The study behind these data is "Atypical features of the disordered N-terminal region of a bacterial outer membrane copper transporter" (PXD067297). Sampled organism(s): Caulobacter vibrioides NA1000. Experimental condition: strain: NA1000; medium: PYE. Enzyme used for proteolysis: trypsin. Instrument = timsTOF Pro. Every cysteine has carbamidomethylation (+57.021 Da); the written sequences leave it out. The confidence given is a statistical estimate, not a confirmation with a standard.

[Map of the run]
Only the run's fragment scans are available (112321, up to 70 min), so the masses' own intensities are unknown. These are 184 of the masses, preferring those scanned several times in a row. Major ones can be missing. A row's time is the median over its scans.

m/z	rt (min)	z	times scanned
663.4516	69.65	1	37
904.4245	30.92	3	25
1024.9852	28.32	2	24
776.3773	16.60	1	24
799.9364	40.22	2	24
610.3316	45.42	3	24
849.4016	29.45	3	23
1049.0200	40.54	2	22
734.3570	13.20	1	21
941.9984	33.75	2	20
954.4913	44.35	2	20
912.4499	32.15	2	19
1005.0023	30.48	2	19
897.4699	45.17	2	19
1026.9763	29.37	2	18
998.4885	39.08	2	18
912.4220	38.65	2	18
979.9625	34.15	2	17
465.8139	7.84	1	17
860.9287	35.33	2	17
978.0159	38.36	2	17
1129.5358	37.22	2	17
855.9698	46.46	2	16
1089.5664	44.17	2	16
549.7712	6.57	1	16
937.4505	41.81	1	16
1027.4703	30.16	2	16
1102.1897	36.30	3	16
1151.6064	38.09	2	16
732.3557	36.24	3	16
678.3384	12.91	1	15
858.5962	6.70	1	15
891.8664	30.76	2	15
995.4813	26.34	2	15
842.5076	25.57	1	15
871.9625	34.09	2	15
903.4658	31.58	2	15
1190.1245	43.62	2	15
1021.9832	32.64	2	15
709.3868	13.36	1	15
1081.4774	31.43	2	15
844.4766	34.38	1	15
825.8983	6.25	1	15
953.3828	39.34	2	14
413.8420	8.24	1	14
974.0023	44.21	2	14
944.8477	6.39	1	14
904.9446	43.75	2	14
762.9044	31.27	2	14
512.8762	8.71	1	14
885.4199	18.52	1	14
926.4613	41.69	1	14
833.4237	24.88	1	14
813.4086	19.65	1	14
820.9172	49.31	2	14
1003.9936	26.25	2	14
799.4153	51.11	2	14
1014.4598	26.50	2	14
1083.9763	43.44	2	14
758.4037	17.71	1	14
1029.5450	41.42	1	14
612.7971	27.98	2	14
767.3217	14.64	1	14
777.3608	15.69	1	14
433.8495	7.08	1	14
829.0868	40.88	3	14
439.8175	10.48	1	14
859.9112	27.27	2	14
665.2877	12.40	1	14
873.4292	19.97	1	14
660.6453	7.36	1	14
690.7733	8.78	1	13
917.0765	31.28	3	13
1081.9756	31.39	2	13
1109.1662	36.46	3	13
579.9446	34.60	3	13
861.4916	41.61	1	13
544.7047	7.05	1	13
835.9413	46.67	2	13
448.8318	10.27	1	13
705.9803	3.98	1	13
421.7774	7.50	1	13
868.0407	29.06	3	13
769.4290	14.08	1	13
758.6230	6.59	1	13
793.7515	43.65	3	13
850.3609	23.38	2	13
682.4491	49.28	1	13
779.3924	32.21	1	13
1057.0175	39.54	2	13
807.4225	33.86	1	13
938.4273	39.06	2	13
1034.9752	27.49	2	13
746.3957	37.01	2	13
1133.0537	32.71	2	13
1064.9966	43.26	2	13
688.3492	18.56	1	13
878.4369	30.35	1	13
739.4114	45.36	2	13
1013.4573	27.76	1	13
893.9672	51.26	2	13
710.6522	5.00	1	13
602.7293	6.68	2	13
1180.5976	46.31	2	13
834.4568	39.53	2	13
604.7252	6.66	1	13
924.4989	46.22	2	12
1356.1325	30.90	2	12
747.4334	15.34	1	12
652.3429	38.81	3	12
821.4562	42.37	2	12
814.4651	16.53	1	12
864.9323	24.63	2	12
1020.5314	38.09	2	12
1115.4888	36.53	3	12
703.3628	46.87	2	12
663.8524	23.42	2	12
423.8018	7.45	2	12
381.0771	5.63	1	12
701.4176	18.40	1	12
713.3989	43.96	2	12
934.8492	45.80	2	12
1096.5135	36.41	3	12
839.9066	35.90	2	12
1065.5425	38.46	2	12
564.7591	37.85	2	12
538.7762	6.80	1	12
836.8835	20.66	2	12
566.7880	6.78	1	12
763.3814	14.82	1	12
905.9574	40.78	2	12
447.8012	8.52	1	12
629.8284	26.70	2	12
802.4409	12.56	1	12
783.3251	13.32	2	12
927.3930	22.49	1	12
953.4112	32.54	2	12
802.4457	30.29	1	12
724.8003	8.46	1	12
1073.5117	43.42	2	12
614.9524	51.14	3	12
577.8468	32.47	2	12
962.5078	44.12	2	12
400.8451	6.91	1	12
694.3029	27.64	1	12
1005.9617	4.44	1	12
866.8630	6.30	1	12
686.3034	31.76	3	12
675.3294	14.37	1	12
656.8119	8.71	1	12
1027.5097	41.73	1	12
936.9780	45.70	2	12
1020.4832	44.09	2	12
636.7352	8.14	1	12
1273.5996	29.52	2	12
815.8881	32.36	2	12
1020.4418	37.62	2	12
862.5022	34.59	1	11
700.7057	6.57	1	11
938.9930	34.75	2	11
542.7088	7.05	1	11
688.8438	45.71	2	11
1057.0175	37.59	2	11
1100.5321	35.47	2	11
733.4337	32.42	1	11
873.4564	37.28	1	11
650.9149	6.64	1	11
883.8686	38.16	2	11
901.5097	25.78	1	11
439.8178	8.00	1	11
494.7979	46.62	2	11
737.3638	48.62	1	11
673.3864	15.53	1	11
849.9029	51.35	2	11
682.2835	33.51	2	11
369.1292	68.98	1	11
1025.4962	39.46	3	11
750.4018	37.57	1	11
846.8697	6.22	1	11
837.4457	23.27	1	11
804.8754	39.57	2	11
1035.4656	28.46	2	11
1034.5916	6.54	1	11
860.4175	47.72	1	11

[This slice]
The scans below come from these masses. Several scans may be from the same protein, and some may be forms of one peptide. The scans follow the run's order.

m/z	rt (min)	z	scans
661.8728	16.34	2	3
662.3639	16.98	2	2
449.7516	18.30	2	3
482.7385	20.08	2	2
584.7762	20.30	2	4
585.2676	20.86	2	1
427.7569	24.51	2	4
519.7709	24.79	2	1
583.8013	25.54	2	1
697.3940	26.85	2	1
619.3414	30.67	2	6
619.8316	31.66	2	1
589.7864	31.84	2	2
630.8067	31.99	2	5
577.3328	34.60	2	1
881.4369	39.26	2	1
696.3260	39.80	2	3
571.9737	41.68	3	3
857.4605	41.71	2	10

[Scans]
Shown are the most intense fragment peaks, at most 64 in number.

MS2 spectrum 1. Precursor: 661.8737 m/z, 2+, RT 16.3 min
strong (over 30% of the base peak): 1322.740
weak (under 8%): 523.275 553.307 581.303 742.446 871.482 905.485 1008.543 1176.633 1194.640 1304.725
Assignment: KSVHEPVQTGLK
Confidence: secure, 99%
Competing matches: none in contention
Peak annotations: 523.275 = b10-H2O++, 553.307 = a5, 581.303 = b5, 742.446 = y7, 871.482 = y8, 905.485 = b8, 1008.543 = y9, 1176.633 = b11, 1194.640 = y11, 1322.740 = precursor

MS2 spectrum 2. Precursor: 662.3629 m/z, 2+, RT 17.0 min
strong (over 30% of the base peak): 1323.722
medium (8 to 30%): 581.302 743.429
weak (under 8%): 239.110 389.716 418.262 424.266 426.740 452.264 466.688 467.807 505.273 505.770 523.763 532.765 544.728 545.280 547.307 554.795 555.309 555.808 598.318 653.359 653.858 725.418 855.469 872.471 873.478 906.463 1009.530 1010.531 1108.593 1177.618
Against scan 1, this peptide measures about 0.98 Da heavier. Recurring here: scan 1's b5. Shifted by that mass: scan 1's b8 to 906.463, b11 to 1177.618, y7 to 743.429, y8 to 872.471, y9 to 1009.530.
Assignment: KSVHEPVQ[Deamidated]TGLK
Confidence: secure, 99%
Competing matches: none in contention
Peak annotations: 418.262 = y4, 424.266 = a4, 452.264 = b4, 505.273 = y9++, 523.763 = b10-H2O++, 532.765 = b10++, 547.307 = y5, 554.795 = y10++, 581.302 = b5, 598.318 = y11++, 653.359 = precursor-H2O++, 653.858 = precursor-NH3++, 725.418 = y7-H2O, 743.429 = y7, 872.471 = y8, 906.463 = b8, 1009.530 = y9, 1108.593 = y10, 1177.618 = b11, 1323.722 = precursor

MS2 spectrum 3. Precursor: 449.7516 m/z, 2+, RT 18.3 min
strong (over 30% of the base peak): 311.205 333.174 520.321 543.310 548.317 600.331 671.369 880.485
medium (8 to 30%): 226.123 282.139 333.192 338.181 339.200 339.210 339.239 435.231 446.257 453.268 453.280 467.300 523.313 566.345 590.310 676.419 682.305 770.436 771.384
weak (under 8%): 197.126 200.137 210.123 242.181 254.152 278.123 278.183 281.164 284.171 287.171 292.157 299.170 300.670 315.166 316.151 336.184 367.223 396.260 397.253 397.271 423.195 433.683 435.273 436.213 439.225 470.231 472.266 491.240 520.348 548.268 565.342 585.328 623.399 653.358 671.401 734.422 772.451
Assignment: QVAGPIKGE
Confidence: secure, 99%
Competing matches: none in contention
Peak annotations: 200.137 = a2, 210.123 = b2-H2O, 282.139 = b3-NH3, 292.157 = y6-NH3++, 299.170 = b3, 300.670 = y6++, 315.166 = y3-H2O, 316.151 = y3-NH3, 333.174 = y3, 336.184 = y7++, 338.181 = b4-H2O, 339.200 = b7-NH3++, 339.239 = PIK internal, 367.223 = b8-H2O++, 396.260 = GPIK internal, 435.231 = b5-H2O, 436.213 = b5-NH3, 446.257 = y4, 543.310 = y5, 548.317 = b6-H2O, 600.331 = y6, 653.358 = y7-H2O, 671.369 = y7, 734.422 = b8-NH3, 770.436 = y8

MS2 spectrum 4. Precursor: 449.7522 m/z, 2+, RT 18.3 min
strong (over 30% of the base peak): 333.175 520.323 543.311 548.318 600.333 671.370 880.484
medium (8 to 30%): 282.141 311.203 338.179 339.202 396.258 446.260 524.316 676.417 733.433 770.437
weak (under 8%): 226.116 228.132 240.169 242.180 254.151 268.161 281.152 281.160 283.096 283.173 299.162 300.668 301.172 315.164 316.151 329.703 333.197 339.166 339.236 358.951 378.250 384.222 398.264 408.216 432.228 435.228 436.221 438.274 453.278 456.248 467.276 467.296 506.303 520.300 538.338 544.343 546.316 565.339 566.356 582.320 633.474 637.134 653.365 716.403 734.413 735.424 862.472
Same precursor as scan 3 and at about the same time. The peaks in common include that scan's y3, y4, y5, y6, y6++, y7 and y8.
Assignment: QVAGPIKGE
Confidence: secure, 99%
Competing matches: none in contention
Peak annotations: 226.116 = AGP internal, 228.132 = b2, 281.160 = b3-H2O, 282.141 = b3-NH3, 300.668 = y6++, 315.164 = y3-H2O, 316.151 = y3-NH3, 333.175 = y3, 338.179 = b4-H2O, 339.166 = b4-NH3, 339.202 = b7-NH3++, 339.236 = PIK internal, 396.258 = GPIK internal, 435.228 = b5-H2O, 436.221 = b5-NH3, 446.260 = y4, 543.311 = y5, 548.318 = b6-H2O, 582.320 = y6-H2O, 600.333 = y6, 653.365 = y7-H2O, 671.370 = y7, 676.417 = b7-H2O, 733.433 = b8-H2O, 734.413 = b8-NH3, 770.437 = y8

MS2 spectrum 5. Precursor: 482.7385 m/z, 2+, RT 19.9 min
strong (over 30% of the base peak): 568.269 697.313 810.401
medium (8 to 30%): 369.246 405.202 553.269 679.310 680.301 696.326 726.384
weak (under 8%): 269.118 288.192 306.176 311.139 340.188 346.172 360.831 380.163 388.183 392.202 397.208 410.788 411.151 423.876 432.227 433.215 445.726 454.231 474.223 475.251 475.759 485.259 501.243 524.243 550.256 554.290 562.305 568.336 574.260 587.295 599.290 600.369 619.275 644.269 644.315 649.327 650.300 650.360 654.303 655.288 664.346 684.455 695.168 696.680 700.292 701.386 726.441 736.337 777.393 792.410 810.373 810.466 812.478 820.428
Assignment: GPIEYTER
Confidence: secure, 99%
Competing matches: none in contention
Peak annotations: 340.188 = PIE internal, 388.183 = y3-NH3, 397.208 = b4, 405.202 = y3, 454.231 = y7++, 474.223 = precursor-NH3++, 550.256 = y4-H2O, 568.269 = y4, 679.310 = y5-H2O, 680.301 = y5-NH3, 697.313 = y5, 810.401 = y6

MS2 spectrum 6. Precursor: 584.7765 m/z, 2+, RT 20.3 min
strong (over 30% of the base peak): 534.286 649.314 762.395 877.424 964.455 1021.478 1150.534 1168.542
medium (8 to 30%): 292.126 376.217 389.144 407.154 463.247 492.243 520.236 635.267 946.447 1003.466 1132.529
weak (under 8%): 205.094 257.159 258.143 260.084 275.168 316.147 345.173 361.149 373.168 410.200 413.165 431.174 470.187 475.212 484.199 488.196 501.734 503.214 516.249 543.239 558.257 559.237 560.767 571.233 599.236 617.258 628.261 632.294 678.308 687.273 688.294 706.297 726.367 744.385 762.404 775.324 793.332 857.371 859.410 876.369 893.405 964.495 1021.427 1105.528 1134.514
Assignment: FGSDLDASTQK
Confidence: secure, 99%
Competing matches: none in contention
Peak annotations: 205.094 = b2, 257.159 = y2-H2O, 258.143 = y2-NH3, 260.084 = GSD internal, 275.168 = y2, 292.126 = b3, 316.147 = SDL internal, 373.168 = GSDL internal, 376.217 = y3, 389.144 = b4-H2O, 407.154 = b4, 431.174 = SDLD internal, 463.247 = y4, 492.243 = a5, 520.236 = b5, 534.286 = y5, 617.258 = b6-H2O, 632.294 = y6-NH3, 635.267 = b6, 649.314 = y6, 678.308 = a7, 688.294 = b7-H2O, 706.297 = b7, 744.385 = y7-H2O, 762.395 = y7, 775.324 = b8-H2O, 793.332 = b8, 859.410 = y8-H2O, 876.369 = b9-H2O, 877.424 = y8, 946.447 = y9-H2O, 964.455 = y9, 1003.466 = y10-H2O, 1021.478 = y10, 1168.542 = precursor

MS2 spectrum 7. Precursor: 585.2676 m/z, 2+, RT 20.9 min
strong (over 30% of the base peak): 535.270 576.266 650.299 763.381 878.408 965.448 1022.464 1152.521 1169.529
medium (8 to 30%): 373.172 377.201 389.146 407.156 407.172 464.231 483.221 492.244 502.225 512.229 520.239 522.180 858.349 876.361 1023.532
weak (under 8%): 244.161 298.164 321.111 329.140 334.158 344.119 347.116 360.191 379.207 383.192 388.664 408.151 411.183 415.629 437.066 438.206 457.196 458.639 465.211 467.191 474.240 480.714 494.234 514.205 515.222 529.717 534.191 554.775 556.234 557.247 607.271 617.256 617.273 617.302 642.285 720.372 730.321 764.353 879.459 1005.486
Relative to scan 6, the neutral mass is about 0.98 Da heavier. Shared peaks include that scan's b4 and b5. Shifted by that mass: scan 6's y3 to 377.201, y4 to 464.231, y5 to 535.270, y6 to 650.299, y7 to 763.381.
Assignment: FGSDLDASTQ[Deamidated]K
Confidence: secure, 98%
Competing matches: none in contention
Peak annotations: 373.172 = GSDL internal, 377.201 = y3, 389.146 = b4-H2O, 407.156 = b4, 464.231 = y4, 483.221 = y9++, 492.244 = a5, 502.225 = b5-H2O, 520.239 = b5, 535.270 = y5, 576.266 = precursor-H2O++, 617.256 = b6-H2O, 650.299 = y6, 763.381 = y7, 876.361 = b9-H2O, 878.408 = y8, 965.448 = y9, 1022.464 = y10, 1169.529 = precursor

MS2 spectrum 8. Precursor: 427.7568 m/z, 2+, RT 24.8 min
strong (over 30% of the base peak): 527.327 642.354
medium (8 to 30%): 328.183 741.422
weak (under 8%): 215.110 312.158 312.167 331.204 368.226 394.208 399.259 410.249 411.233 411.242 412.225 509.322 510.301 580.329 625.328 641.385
Assignment: IVDVPVGR
Confidence: secure, 99%
Competing matches: none in contention
Peak annotations: 215.110 = y2-NH3, 328.183 = b3, 331.204 = y3, 410.249 = y4-H2O, 411.233 = y4-NH3, 510.301 = y5-NH3, 527.327 = y5, 625.328 = y6-NH3, 642.354 = y6, 741.422 = y7

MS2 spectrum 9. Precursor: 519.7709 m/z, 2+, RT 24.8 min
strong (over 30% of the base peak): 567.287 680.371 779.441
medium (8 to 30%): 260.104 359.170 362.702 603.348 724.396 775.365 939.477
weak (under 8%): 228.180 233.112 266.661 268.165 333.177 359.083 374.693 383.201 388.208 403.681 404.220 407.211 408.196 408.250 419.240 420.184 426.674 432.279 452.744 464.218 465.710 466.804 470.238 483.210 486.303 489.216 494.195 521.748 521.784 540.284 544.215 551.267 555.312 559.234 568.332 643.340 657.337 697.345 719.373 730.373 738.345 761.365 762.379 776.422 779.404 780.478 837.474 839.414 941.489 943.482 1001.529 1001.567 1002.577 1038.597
Assignment: VCVIYAGTR
Confidence: secure, 99%
Competing matches: none in contention
Peak annotations: 260.104 = b2, 359.170 = b3, 404.220 = y4, 470.238 = y8++, 567.287 = y5, 680.371 = y6, 779.441 = y7, 939.477 = y8

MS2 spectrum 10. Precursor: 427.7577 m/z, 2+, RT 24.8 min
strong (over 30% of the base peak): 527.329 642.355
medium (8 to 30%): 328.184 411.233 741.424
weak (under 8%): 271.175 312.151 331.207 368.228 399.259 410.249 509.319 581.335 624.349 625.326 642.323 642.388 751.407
The same precursor as scan 8 and at about the same time. Recurring here: scan 8's b3, y3, y5, y6 and y7.
Assignment: IVDVPVGR
Confidence: secure, 99%
Competing matches: none in contention
Peak annotations: 328.184 = b3, 331.207 = y3, 410.249 = y4-H2O, 411.233 = y4-NH3, 527.329 = y5, 624.349 = y6-H2O, 625.326 = y6-NH3, 642.355 = y6, 741.424 = y7

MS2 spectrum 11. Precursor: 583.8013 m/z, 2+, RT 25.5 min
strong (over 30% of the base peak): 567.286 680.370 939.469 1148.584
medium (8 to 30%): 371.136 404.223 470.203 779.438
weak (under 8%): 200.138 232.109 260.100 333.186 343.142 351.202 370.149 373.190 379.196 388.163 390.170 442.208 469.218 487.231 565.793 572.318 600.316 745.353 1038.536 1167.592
Compared with scan 9, this peptide measures about 128.06 Da heavier. Shared peaks include scan 9's y4, y5, y6, y7 and y8. Shifted by that mass: scan 9's b2 to 388.163 (b3 here), b3 to 487.231 (b4 here).
Assignment: QVCVIYAGTR
Confidence: secure, 99%
Competing matches: none in contention
Peak annotations: 200.138 = a2, 333.186 = y3, 370.149 = b3-H2O, 371.136 = b3-NH3, 373.190 = CVI internal, 388.163 = b3, 404.223 = y4, 469.218 = b4-H2O, 470.203 = b4-NH3, 487.231 = b4, 567.286 = y5, 572.318 = a5, 600.316 = b5, 680.370 = y6, 779.438 = y7, 939.469 = y8, 1038.536 = y9

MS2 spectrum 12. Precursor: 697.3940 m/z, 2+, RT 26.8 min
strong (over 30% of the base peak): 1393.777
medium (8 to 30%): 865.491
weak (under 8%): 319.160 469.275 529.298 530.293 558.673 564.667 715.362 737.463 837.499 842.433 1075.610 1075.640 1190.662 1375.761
Assignment: RVVNPLGEPIDGK
Confidence: favoured, 80%
Competing matches: something else (outside chance, 20%)
Peak annotations: 319.160 = y3, 529.298 = y5, 715.362 = y7, 837.499 = a8, 865.491 = b8, 1075.640 = b10, 1190.662 = b11, 1393.777 = precursor

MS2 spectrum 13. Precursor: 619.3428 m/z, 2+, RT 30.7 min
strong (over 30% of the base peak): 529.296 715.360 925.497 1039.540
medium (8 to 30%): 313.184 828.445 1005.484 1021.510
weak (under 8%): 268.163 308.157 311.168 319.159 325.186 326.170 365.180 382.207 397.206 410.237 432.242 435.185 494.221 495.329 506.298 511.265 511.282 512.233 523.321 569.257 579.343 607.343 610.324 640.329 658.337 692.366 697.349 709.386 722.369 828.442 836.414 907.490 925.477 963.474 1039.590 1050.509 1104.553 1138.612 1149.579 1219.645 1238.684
Assignment: VVNPLGEPIDGK
Confidence: secure, 99%
Competing matches: none in contention
Peak annotations: 268.163 = PLG internal, 311.168 = VNP internal, 313.184 = b3, 319.159 = y3, 325.186 = NPL internal, 326.170 = PID internal, 382.207 = NPLG internal, 397.206 = PLGE internal, 410.237 = b4, 432.242 = y4, 495.329 = a5, 506.298 = b5-NH3, 511.265 = y10-H2O++, 511.282 = y5-H2O, 523.321 = b5, 529.296 = y5, 607.343 = PLGEPI internal, 640.329 = y6-H2O, 658.337 = y6, 692.366 = b7-NH3, 697.349 = y7-H2O, 709.386 = b7, 715.360 = y7, 828.445 = y8, 907.490 = y9-H2O, 925.497 = y9, 1039.540 = y10, 1138.612 = y11

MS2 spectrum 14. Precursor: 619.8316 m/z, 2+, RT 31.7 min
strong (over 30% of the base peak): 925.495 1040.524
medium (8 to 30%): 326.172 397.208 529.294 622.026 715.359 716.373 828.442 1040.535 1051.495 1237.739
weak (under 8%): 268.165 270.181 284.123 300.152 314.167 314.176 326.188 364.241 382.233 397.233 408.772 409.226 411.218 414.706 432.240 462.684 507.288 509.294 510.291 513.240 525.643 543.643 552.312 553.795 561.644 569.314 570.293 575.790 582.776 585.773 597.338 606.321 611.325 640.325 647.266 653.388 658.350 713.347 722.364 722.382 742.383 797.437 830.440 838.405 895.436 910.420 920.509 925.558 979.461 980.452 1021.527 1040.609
Against scan 13, the neutral mass is about 0.98 Da heavier. Recurring here: that scan's y4, y5, y6, y7, y8 and y9. Shifted by that mass: that scan's b3 to 314.167, b4 to 411.218, y10 to 1040.524.
Assignment: VVN[Deamidated]PLGEPIDGK
Confidence: secure, 99%
Competing matches: none in contention
Peak annotations: 268.165 = PLG internal, 284.123 = GEP internal, 300.152 = LGE internal, 314.167 = b3, 397.208 = PLGE internal, 411.218 = b4, 432.240 = y4, 507.288 = b5-NH3, 529.294 = y5, 570.293 = y11++, 611.325 = precursor-NH3++, 640.325 = y6-H2O, 658.350 = y6, 715.359 = y7, 828.442 = y8, 920.509 = b9, 925.495 = y9, 1040.524 = y10

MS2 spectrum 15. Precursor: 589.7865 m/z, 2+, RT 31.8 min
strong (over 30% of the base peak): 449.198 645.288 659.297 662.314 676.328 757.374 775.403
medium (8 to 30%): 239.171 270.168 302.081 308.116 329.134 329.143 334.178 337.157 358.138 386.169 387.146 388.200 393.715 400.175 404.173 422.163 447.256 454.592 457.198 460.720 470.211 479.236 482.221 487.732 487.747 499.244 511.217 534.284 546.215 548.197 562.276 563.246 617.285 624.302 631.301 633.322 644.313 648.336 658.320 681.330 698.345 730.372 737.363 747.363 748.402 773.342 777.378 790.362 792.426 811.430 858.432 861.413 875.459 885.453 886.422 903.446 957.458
Assignment: IYGLDNVQAGE
Confidence: secure, 99%
Competing matches: none in contention
Peak annotations: 329.143 = DNV internal, 334.178 = b3, 386.169 = y4-H2O, 387.146 = y4-NH3, 404.173 = y4, 447.256 = b4, 449.198 = YGLD internal, 457.198 = DNVQ internal, 534.284 = a5, 562.276 = b5, 617.285 = y6, 658.320 = b6-H2O, 659.297 = b6-NH3, 676.328 = b6, 757.374 = b7-H2O, 775.403 = b7, 875.459 = a8, 885.453 = b8-H2O, 886.422 = b8-NH3, 903.446 = b8, 957.458 = b9-NH3

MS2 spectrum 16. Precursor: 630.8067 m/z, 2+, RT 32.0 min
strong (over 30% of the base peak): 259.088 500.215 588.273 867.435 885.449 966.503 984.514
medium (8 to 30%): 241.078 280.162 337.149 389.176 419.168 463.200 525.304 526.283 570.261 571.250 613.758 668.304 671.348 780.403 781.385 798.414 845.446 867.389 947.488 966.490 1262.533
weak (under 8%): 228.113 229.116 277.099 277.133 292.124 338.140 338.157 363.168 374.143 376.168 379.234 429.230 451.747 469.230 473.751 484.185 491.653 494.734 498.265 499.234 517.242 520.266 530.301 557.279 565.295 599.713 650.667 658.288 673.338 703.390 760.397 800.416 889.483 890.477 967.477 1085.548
Assignment: QPQYAPLSVEE
Confidence: secure, 99%
Competing matches: none in contention
Peak annotations: 229.116 = VE internal, 259.088 = y2-H2O, 277.099 = y2, 337.149 = b3-NH3, 376.168 = y3, 429.230 = LSVE internal, 463.200 = y4, 499.234 = b4-H2O, 500.215 = b4-NH3, 517.242 = b4, 526.283 = PLSVE internal, 570.261 = b5-H2O, 571.250 = b5-NH3, 588.273 = b5, 668.304 = b6-NH3, 673.338 = y6, 780.403 = b7-H2O, 781.385 = b7-NH3, 798.414 = b7, 867.435 = b8-H2O, 885.449 = b8, 966.503 = b9-H2O, 967.477 = b9-NH3, 984.514 = b9

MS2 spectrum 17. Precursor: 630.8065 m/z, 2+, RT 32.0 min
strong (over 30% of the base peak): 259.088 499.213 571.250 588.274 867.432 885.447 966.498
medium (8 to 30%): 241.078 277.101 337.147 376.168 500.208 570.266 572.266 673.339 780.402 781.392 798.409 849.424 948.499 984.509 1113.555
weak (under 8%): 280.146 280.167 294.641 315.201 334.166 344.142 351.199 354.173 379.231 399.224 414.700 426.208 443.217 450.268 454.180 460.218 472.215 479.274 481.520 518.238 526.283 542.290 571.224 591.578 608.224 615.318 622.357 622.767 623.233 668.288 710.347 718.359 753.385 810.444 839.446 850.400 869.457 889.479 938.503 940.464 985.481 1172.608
Same precursor as scan 16 and at about the same time. The peaks in common include that scan's b5, b7, b8, b9, y2, y3 and y6.
Assignment: QPQYAPLSVEE
Confidence: secure, 99%
Competing matches: none in contention
Peak annotations: 259.088 = y2-H2O, 277.101 = y2, 337.147 = b3-NH3, 354.173 = b3, 376.168 = y3, 460.218 = PQYA internal, 500.208 = b4-NH3, 526.283 = PLSVE internal, 570.266 = b5-H2O, 571.250 = b5-NH3, 588.274 = b5, 668.288 = b6-NH3, 673.339 = y6, 780.402 = b7-H2O, 781.392 = b7-NH3, 798.409 = b7, 867.432 = b8-H2O, 885.447 = b8, 966.498 = b9-H2O, 984.509 = b9, 1113.555 = b10

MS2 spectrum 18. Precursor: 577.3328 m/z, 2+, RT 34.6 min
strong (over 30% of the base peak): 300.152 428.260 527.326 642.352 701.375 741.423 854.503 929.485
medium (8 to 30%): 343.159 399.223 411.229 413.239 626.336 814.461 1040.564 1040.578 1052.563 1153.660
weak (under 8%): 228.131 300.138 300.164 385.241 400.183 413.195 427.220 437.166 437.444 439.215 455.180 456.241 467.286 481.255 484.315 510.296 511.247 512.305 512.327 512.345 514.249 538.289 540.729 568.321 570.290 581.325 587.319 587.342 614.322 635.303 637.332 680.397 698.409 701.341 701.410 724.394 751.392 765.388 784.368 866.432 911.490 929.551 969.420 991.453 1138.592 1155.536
Relative to scan 10, the neutral mass is about 299.15 Da heavier. Recurring here: scan 10's y5, y6 and y7.
Assignment: LGEIVDVPVGR
Confidence: secure, 99%
Competing matches: none in contention
Peak annotations: 300.152 = b3, 385.241 = a4, 399.223 = GEIV internal, 411.229 = y4-NH3, 413.239 = b4, 428.260 = y4, 510.296 = y5-NH3, 512.305 = b5, 527.326 = y5, 568.321 = precursor-H2O++, 642.352 = y6, 724.394 = y7-NH3, 741.423 = y7, 854.503 = y8, 1040.578 = y10

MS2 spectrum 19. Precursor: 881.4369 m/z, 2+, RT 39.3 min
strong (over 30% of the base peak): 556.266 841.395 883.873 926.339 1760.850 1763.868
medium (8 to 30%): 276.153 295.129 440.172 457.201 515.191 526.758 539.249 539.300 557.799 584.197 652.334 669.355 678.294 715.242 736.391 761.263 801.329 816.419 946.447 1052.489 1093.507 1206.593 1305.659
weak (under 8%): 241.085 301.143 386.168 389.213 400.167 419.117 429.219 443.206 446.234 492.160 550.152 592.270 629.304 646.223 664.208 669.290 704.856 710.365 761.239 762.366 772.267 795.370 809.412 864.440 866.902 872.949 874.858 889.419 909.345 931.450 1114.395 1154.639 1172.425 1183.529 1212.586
Assignment: DNVGAVIFGQDQEIKE
Confidence: probable, 90%
Competing matches: none in contention
Peak annotations: 276.153 = y2, 386.168 = b4, 440.172 = b5-NH3, 446.234 = IFGQ internal, 457.201 = b5, 556.266 = b6, 629.304 = y5-NH3, 669.355 = b7, 816.419 = b8, 889.419 = y7, 946.447 = y8, 1093.507 = y9, 1206.593 = y10, 1305.659 = y11

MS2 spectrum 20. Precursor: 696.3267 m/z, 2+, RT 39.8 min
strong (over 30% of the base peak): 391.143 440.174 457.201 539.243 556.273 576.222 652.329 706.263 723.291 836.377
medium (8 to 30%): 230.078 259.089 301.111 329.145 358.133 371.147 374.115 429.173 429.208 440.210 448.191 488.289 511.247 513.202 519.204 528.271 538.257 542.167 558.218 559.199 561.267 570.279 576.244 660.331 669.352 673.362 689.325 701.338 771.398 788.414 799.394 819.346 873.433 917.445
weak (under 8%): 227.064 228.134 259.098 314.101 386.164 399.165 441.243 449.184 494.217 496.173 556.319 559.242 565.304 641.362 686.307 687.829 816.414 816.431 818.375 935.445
Against scan 19, this peptide measures about 370.22 Da lighter. The peaks in common include that scan's b4, b5, b6, b7 and b8. Moved by the same mass: scan 19's y7 to 519.204 (y4 here), y8 to 576.222 (y5 here), y9 to 723.291 (y6 here), y10 to 836.377 (y7 here), y11 to 935.445 (y8 here).
Assignment: DNVGAVIFGQDQE
Confidence: secure, 99%
Competing matches: none in contention
Peak annotations: 228.134 = VGA internal, 230.078 = b2, 259.089 = y2-NH3, 301.111 = GQD internal, 329.145 = b3, 374.115 = y3-NH3, 386.164 = b4, 391.143 = y3, 429.173 = GQDQ internal, 429.208 = a5, 440.174 = b5-NH3, 457.201 = b5, 519.204 = y4, 538.257 = b6-H2O, 539.243 = b6-NH3, 556.273 = b6, 558.218 = y5-H2O, 559.199 = y5-NH3, 576.222 = y5, 641.362 = a7, 652.329 = b7-NH3, 669.352 = b7, 706.263 = y6-NH3, 723.291 = y6, 799.394 = b8-NH3, 816.431 = b8, 818.375 = y7-H2O, 819.346 = y7-NH3, 836.377 = y7, 873.433 = b9, 917.445 = y8-H2O, 935.445 = y8

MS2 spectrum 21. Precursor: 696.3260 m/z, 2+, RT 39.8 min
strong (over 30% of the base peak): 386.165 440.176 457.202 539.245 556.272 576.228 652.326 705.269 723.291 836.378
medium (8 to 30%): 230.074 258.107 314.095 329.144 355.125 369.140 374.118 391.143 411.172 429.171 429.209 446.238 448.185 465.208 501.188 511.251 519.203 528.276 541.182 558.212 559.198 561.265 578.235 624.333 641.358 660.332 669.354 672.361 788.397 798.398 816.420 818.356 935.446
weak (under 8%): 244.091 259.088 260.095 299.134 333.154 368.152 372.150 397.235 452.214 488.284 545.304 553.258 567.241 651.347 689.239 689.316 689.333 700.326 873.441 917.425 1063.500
Same precursor as scan 20 and at about the same time. Recurring here: scan 20's b8, b9, y3, y4, y5, y6, y7 and y8.
Assignment: DNVGAVIFGQDQE
Confidence: secure, 99%
Competing matches: none in contention
Peak annotations: 230.074 = b2, 244.091 = QD internal, 258.107 = y2-H2O, 329.144 = b3, 333.154 = FGQ internal, 368.152 = b4-H2O, 369.140 = b4-NH3, 372.150 = QDQ internal, 374.118 = y3-NH3, 386.165 = b4, 391.143 = y3, 429.171 = GQDQ internal, 429.209 = a5, 440.176 = b5-NH3, 446.238 = IFGQ internal, 457.202 = b5, 501.188 = y4-H2O, 519.203 = y4, 528.276 = a6, 539.245 = b6-NH3, 556.272 = b6, 558.212 = y5-H2O, 559.198 = y5-NH3, 576.228 = y5, 641.358 = a7, 651.347 = b7-H2O, 652.326 = b7-NH3, 669.354 = b7, 723.291 = y6, 816.420 = b8, 818.356 = y7-H2O, 836.378 = y7, 873.441 = b9, 917.425 = y8-H2O, 935.446 = y8, 1063.500 = y10

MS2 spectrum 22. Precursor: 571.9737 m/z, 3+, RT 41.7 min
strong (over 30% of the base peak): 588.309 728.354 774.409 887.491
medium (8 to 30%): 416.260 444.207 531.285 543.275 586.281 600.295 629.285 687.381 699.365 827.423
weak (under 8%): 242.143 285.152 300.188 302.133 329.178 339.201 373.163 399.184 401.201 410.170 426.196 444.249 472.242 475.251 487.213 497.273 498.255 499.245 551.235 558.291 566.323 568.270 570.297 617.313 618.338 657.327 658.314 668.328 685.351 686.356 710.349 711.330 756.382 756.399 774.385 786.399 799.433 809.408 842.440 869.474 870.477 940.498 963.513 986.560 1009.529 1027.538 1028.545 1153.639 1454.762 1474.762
Assignment: AAVSDVGQVLSVGDGIAR
Confidence: secure, 99%
Competing matches: none in contention
Peak annotations: 300.188 = VLS internal, 302.133 = VSD internal, 329.178 = b4, 401.201 = VSDV internal, 416.260 = y4, 426.196 = b5-H2O, 444.207 = b5, 444.249 = y9++, 531.285 = y5, 543.275 = b6, 570.297 = y6-H2O, 588.309 = y6, 600.295 = b7, 687.381 = y7, 710.349 = b8-H2O, 711.330 = b8-NH3, 728.354 = b8, 756.399 = y8-H2O, 774.409 = y8, 799.433 = a9, 809.408 = b9-H2O, 827.423 = b9, 869.474 = y9-H2O, 887.491 = y9, 940.498 = b10, 986.560 = y10, 1009.529 = b11-H2O, 1027.538 = b11, 1454.762 = y15-H2O

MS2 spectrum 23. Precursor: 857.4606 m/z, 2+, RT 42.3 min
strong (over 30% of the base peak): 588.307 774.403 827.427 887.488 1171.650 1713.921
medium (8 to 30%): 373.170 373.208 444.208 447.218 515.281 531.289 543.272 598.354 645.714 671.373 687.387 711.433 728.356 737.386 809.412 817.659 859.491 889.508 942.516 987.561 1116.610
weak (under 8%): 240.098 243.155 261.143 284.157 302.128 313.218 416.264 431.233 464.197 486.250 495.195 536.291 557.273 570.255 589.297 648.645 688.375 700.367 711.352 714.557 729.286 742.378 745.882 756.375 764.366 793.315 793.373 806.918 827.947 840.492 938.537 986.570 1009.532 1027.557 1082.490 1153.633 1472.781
The same neutral mass as scan 22, in a different charge state. Shared peaks include scan 22's b11, y4, y5, y6, y7, y8, y9 and y10.
Assignment: AAVSDVGQVLSVGDGIAR
Confidence: secure, 99%
Competing matches: none in contention
Peak annotations: 373.170 = AVSD internal, 416.264 = y4, 444.208 = b5, 515.281 = a6, 531.289 = y5, 543.272 = b6, 588.307 = y6, 687.387 = y7, 700.367 = a8, 728.356 = b8, 774.403 = y8, 809.412 = b9-H2O, 827.427 = b9, 887.488 = y9, 986.570 = y10, 1009.532 = b11-H2O, 1027.557 = b11, 1153.633 = y12-H2O, 1171.650 = y12, 1472.781 = y15, 1713.921 = precursor

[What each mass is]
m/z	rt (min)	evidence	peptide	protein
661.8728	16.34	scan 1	KSVHEPVQTGLK	atpA
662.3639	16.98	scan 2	KSVHEPVQ[Deamidated]TGLK	atpA
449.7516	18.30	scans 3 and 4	QVAGPIKGE	atpA
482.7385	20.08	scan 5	GPIEYTER	atpA (or a close relative)
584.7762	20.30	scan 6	FGSDLDASTQK	atpA
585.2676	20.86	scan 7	FGSDLDASTQ[Deamidated]K	atpA
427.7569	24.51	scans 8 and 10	IVDVPVGR	atpA
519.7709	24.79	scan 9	VCVIYAGTR	atpA
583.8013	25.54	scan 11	QVCVIYAGTR	atpA
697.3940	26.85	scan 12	RVVNPLGEPIDGK (uncertain)	atpA, if the peptide is right
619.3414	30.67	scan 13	VVNPLGEPIDGK	atpA
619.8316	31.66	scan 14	VVN[Deamidated]PLGEPIDGK	atpA
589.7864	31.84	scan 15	IYGLDNVQAGE	atpA
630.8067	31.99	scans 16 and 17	QPQYAPLSVEE	atpA
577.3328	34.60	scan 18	LGEIVDVPVGR	atpA
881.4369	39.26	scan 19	DNVGAVIFGQDQEIKE	atpA
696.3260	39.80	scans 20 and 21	DNVGAVIFGQDQE	atpA
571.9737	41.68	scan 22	AAVSDVGQVLSVGDGIAR	atpA
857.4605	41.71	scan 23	AAVSDVGQVLSVGDGIAR	atpA

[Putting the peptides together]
- Scans 1, 2, 3, 4, 5, 6, 7, 8, 9, 10, 11, 13, 14, 15, 16, 17, 18, 19, 20, 21, 22 and 23: 14 peptides of ATP synthase subunit alpha (atpA, B8H5I2). These scans cover residues 23-51, 70-85, 92-102, 108-127, 141-152, 386-394, 407-417 and 431-451 of its 510 residues. 1 of the peptides could also come from a close relative. Scan 12 may belong here too.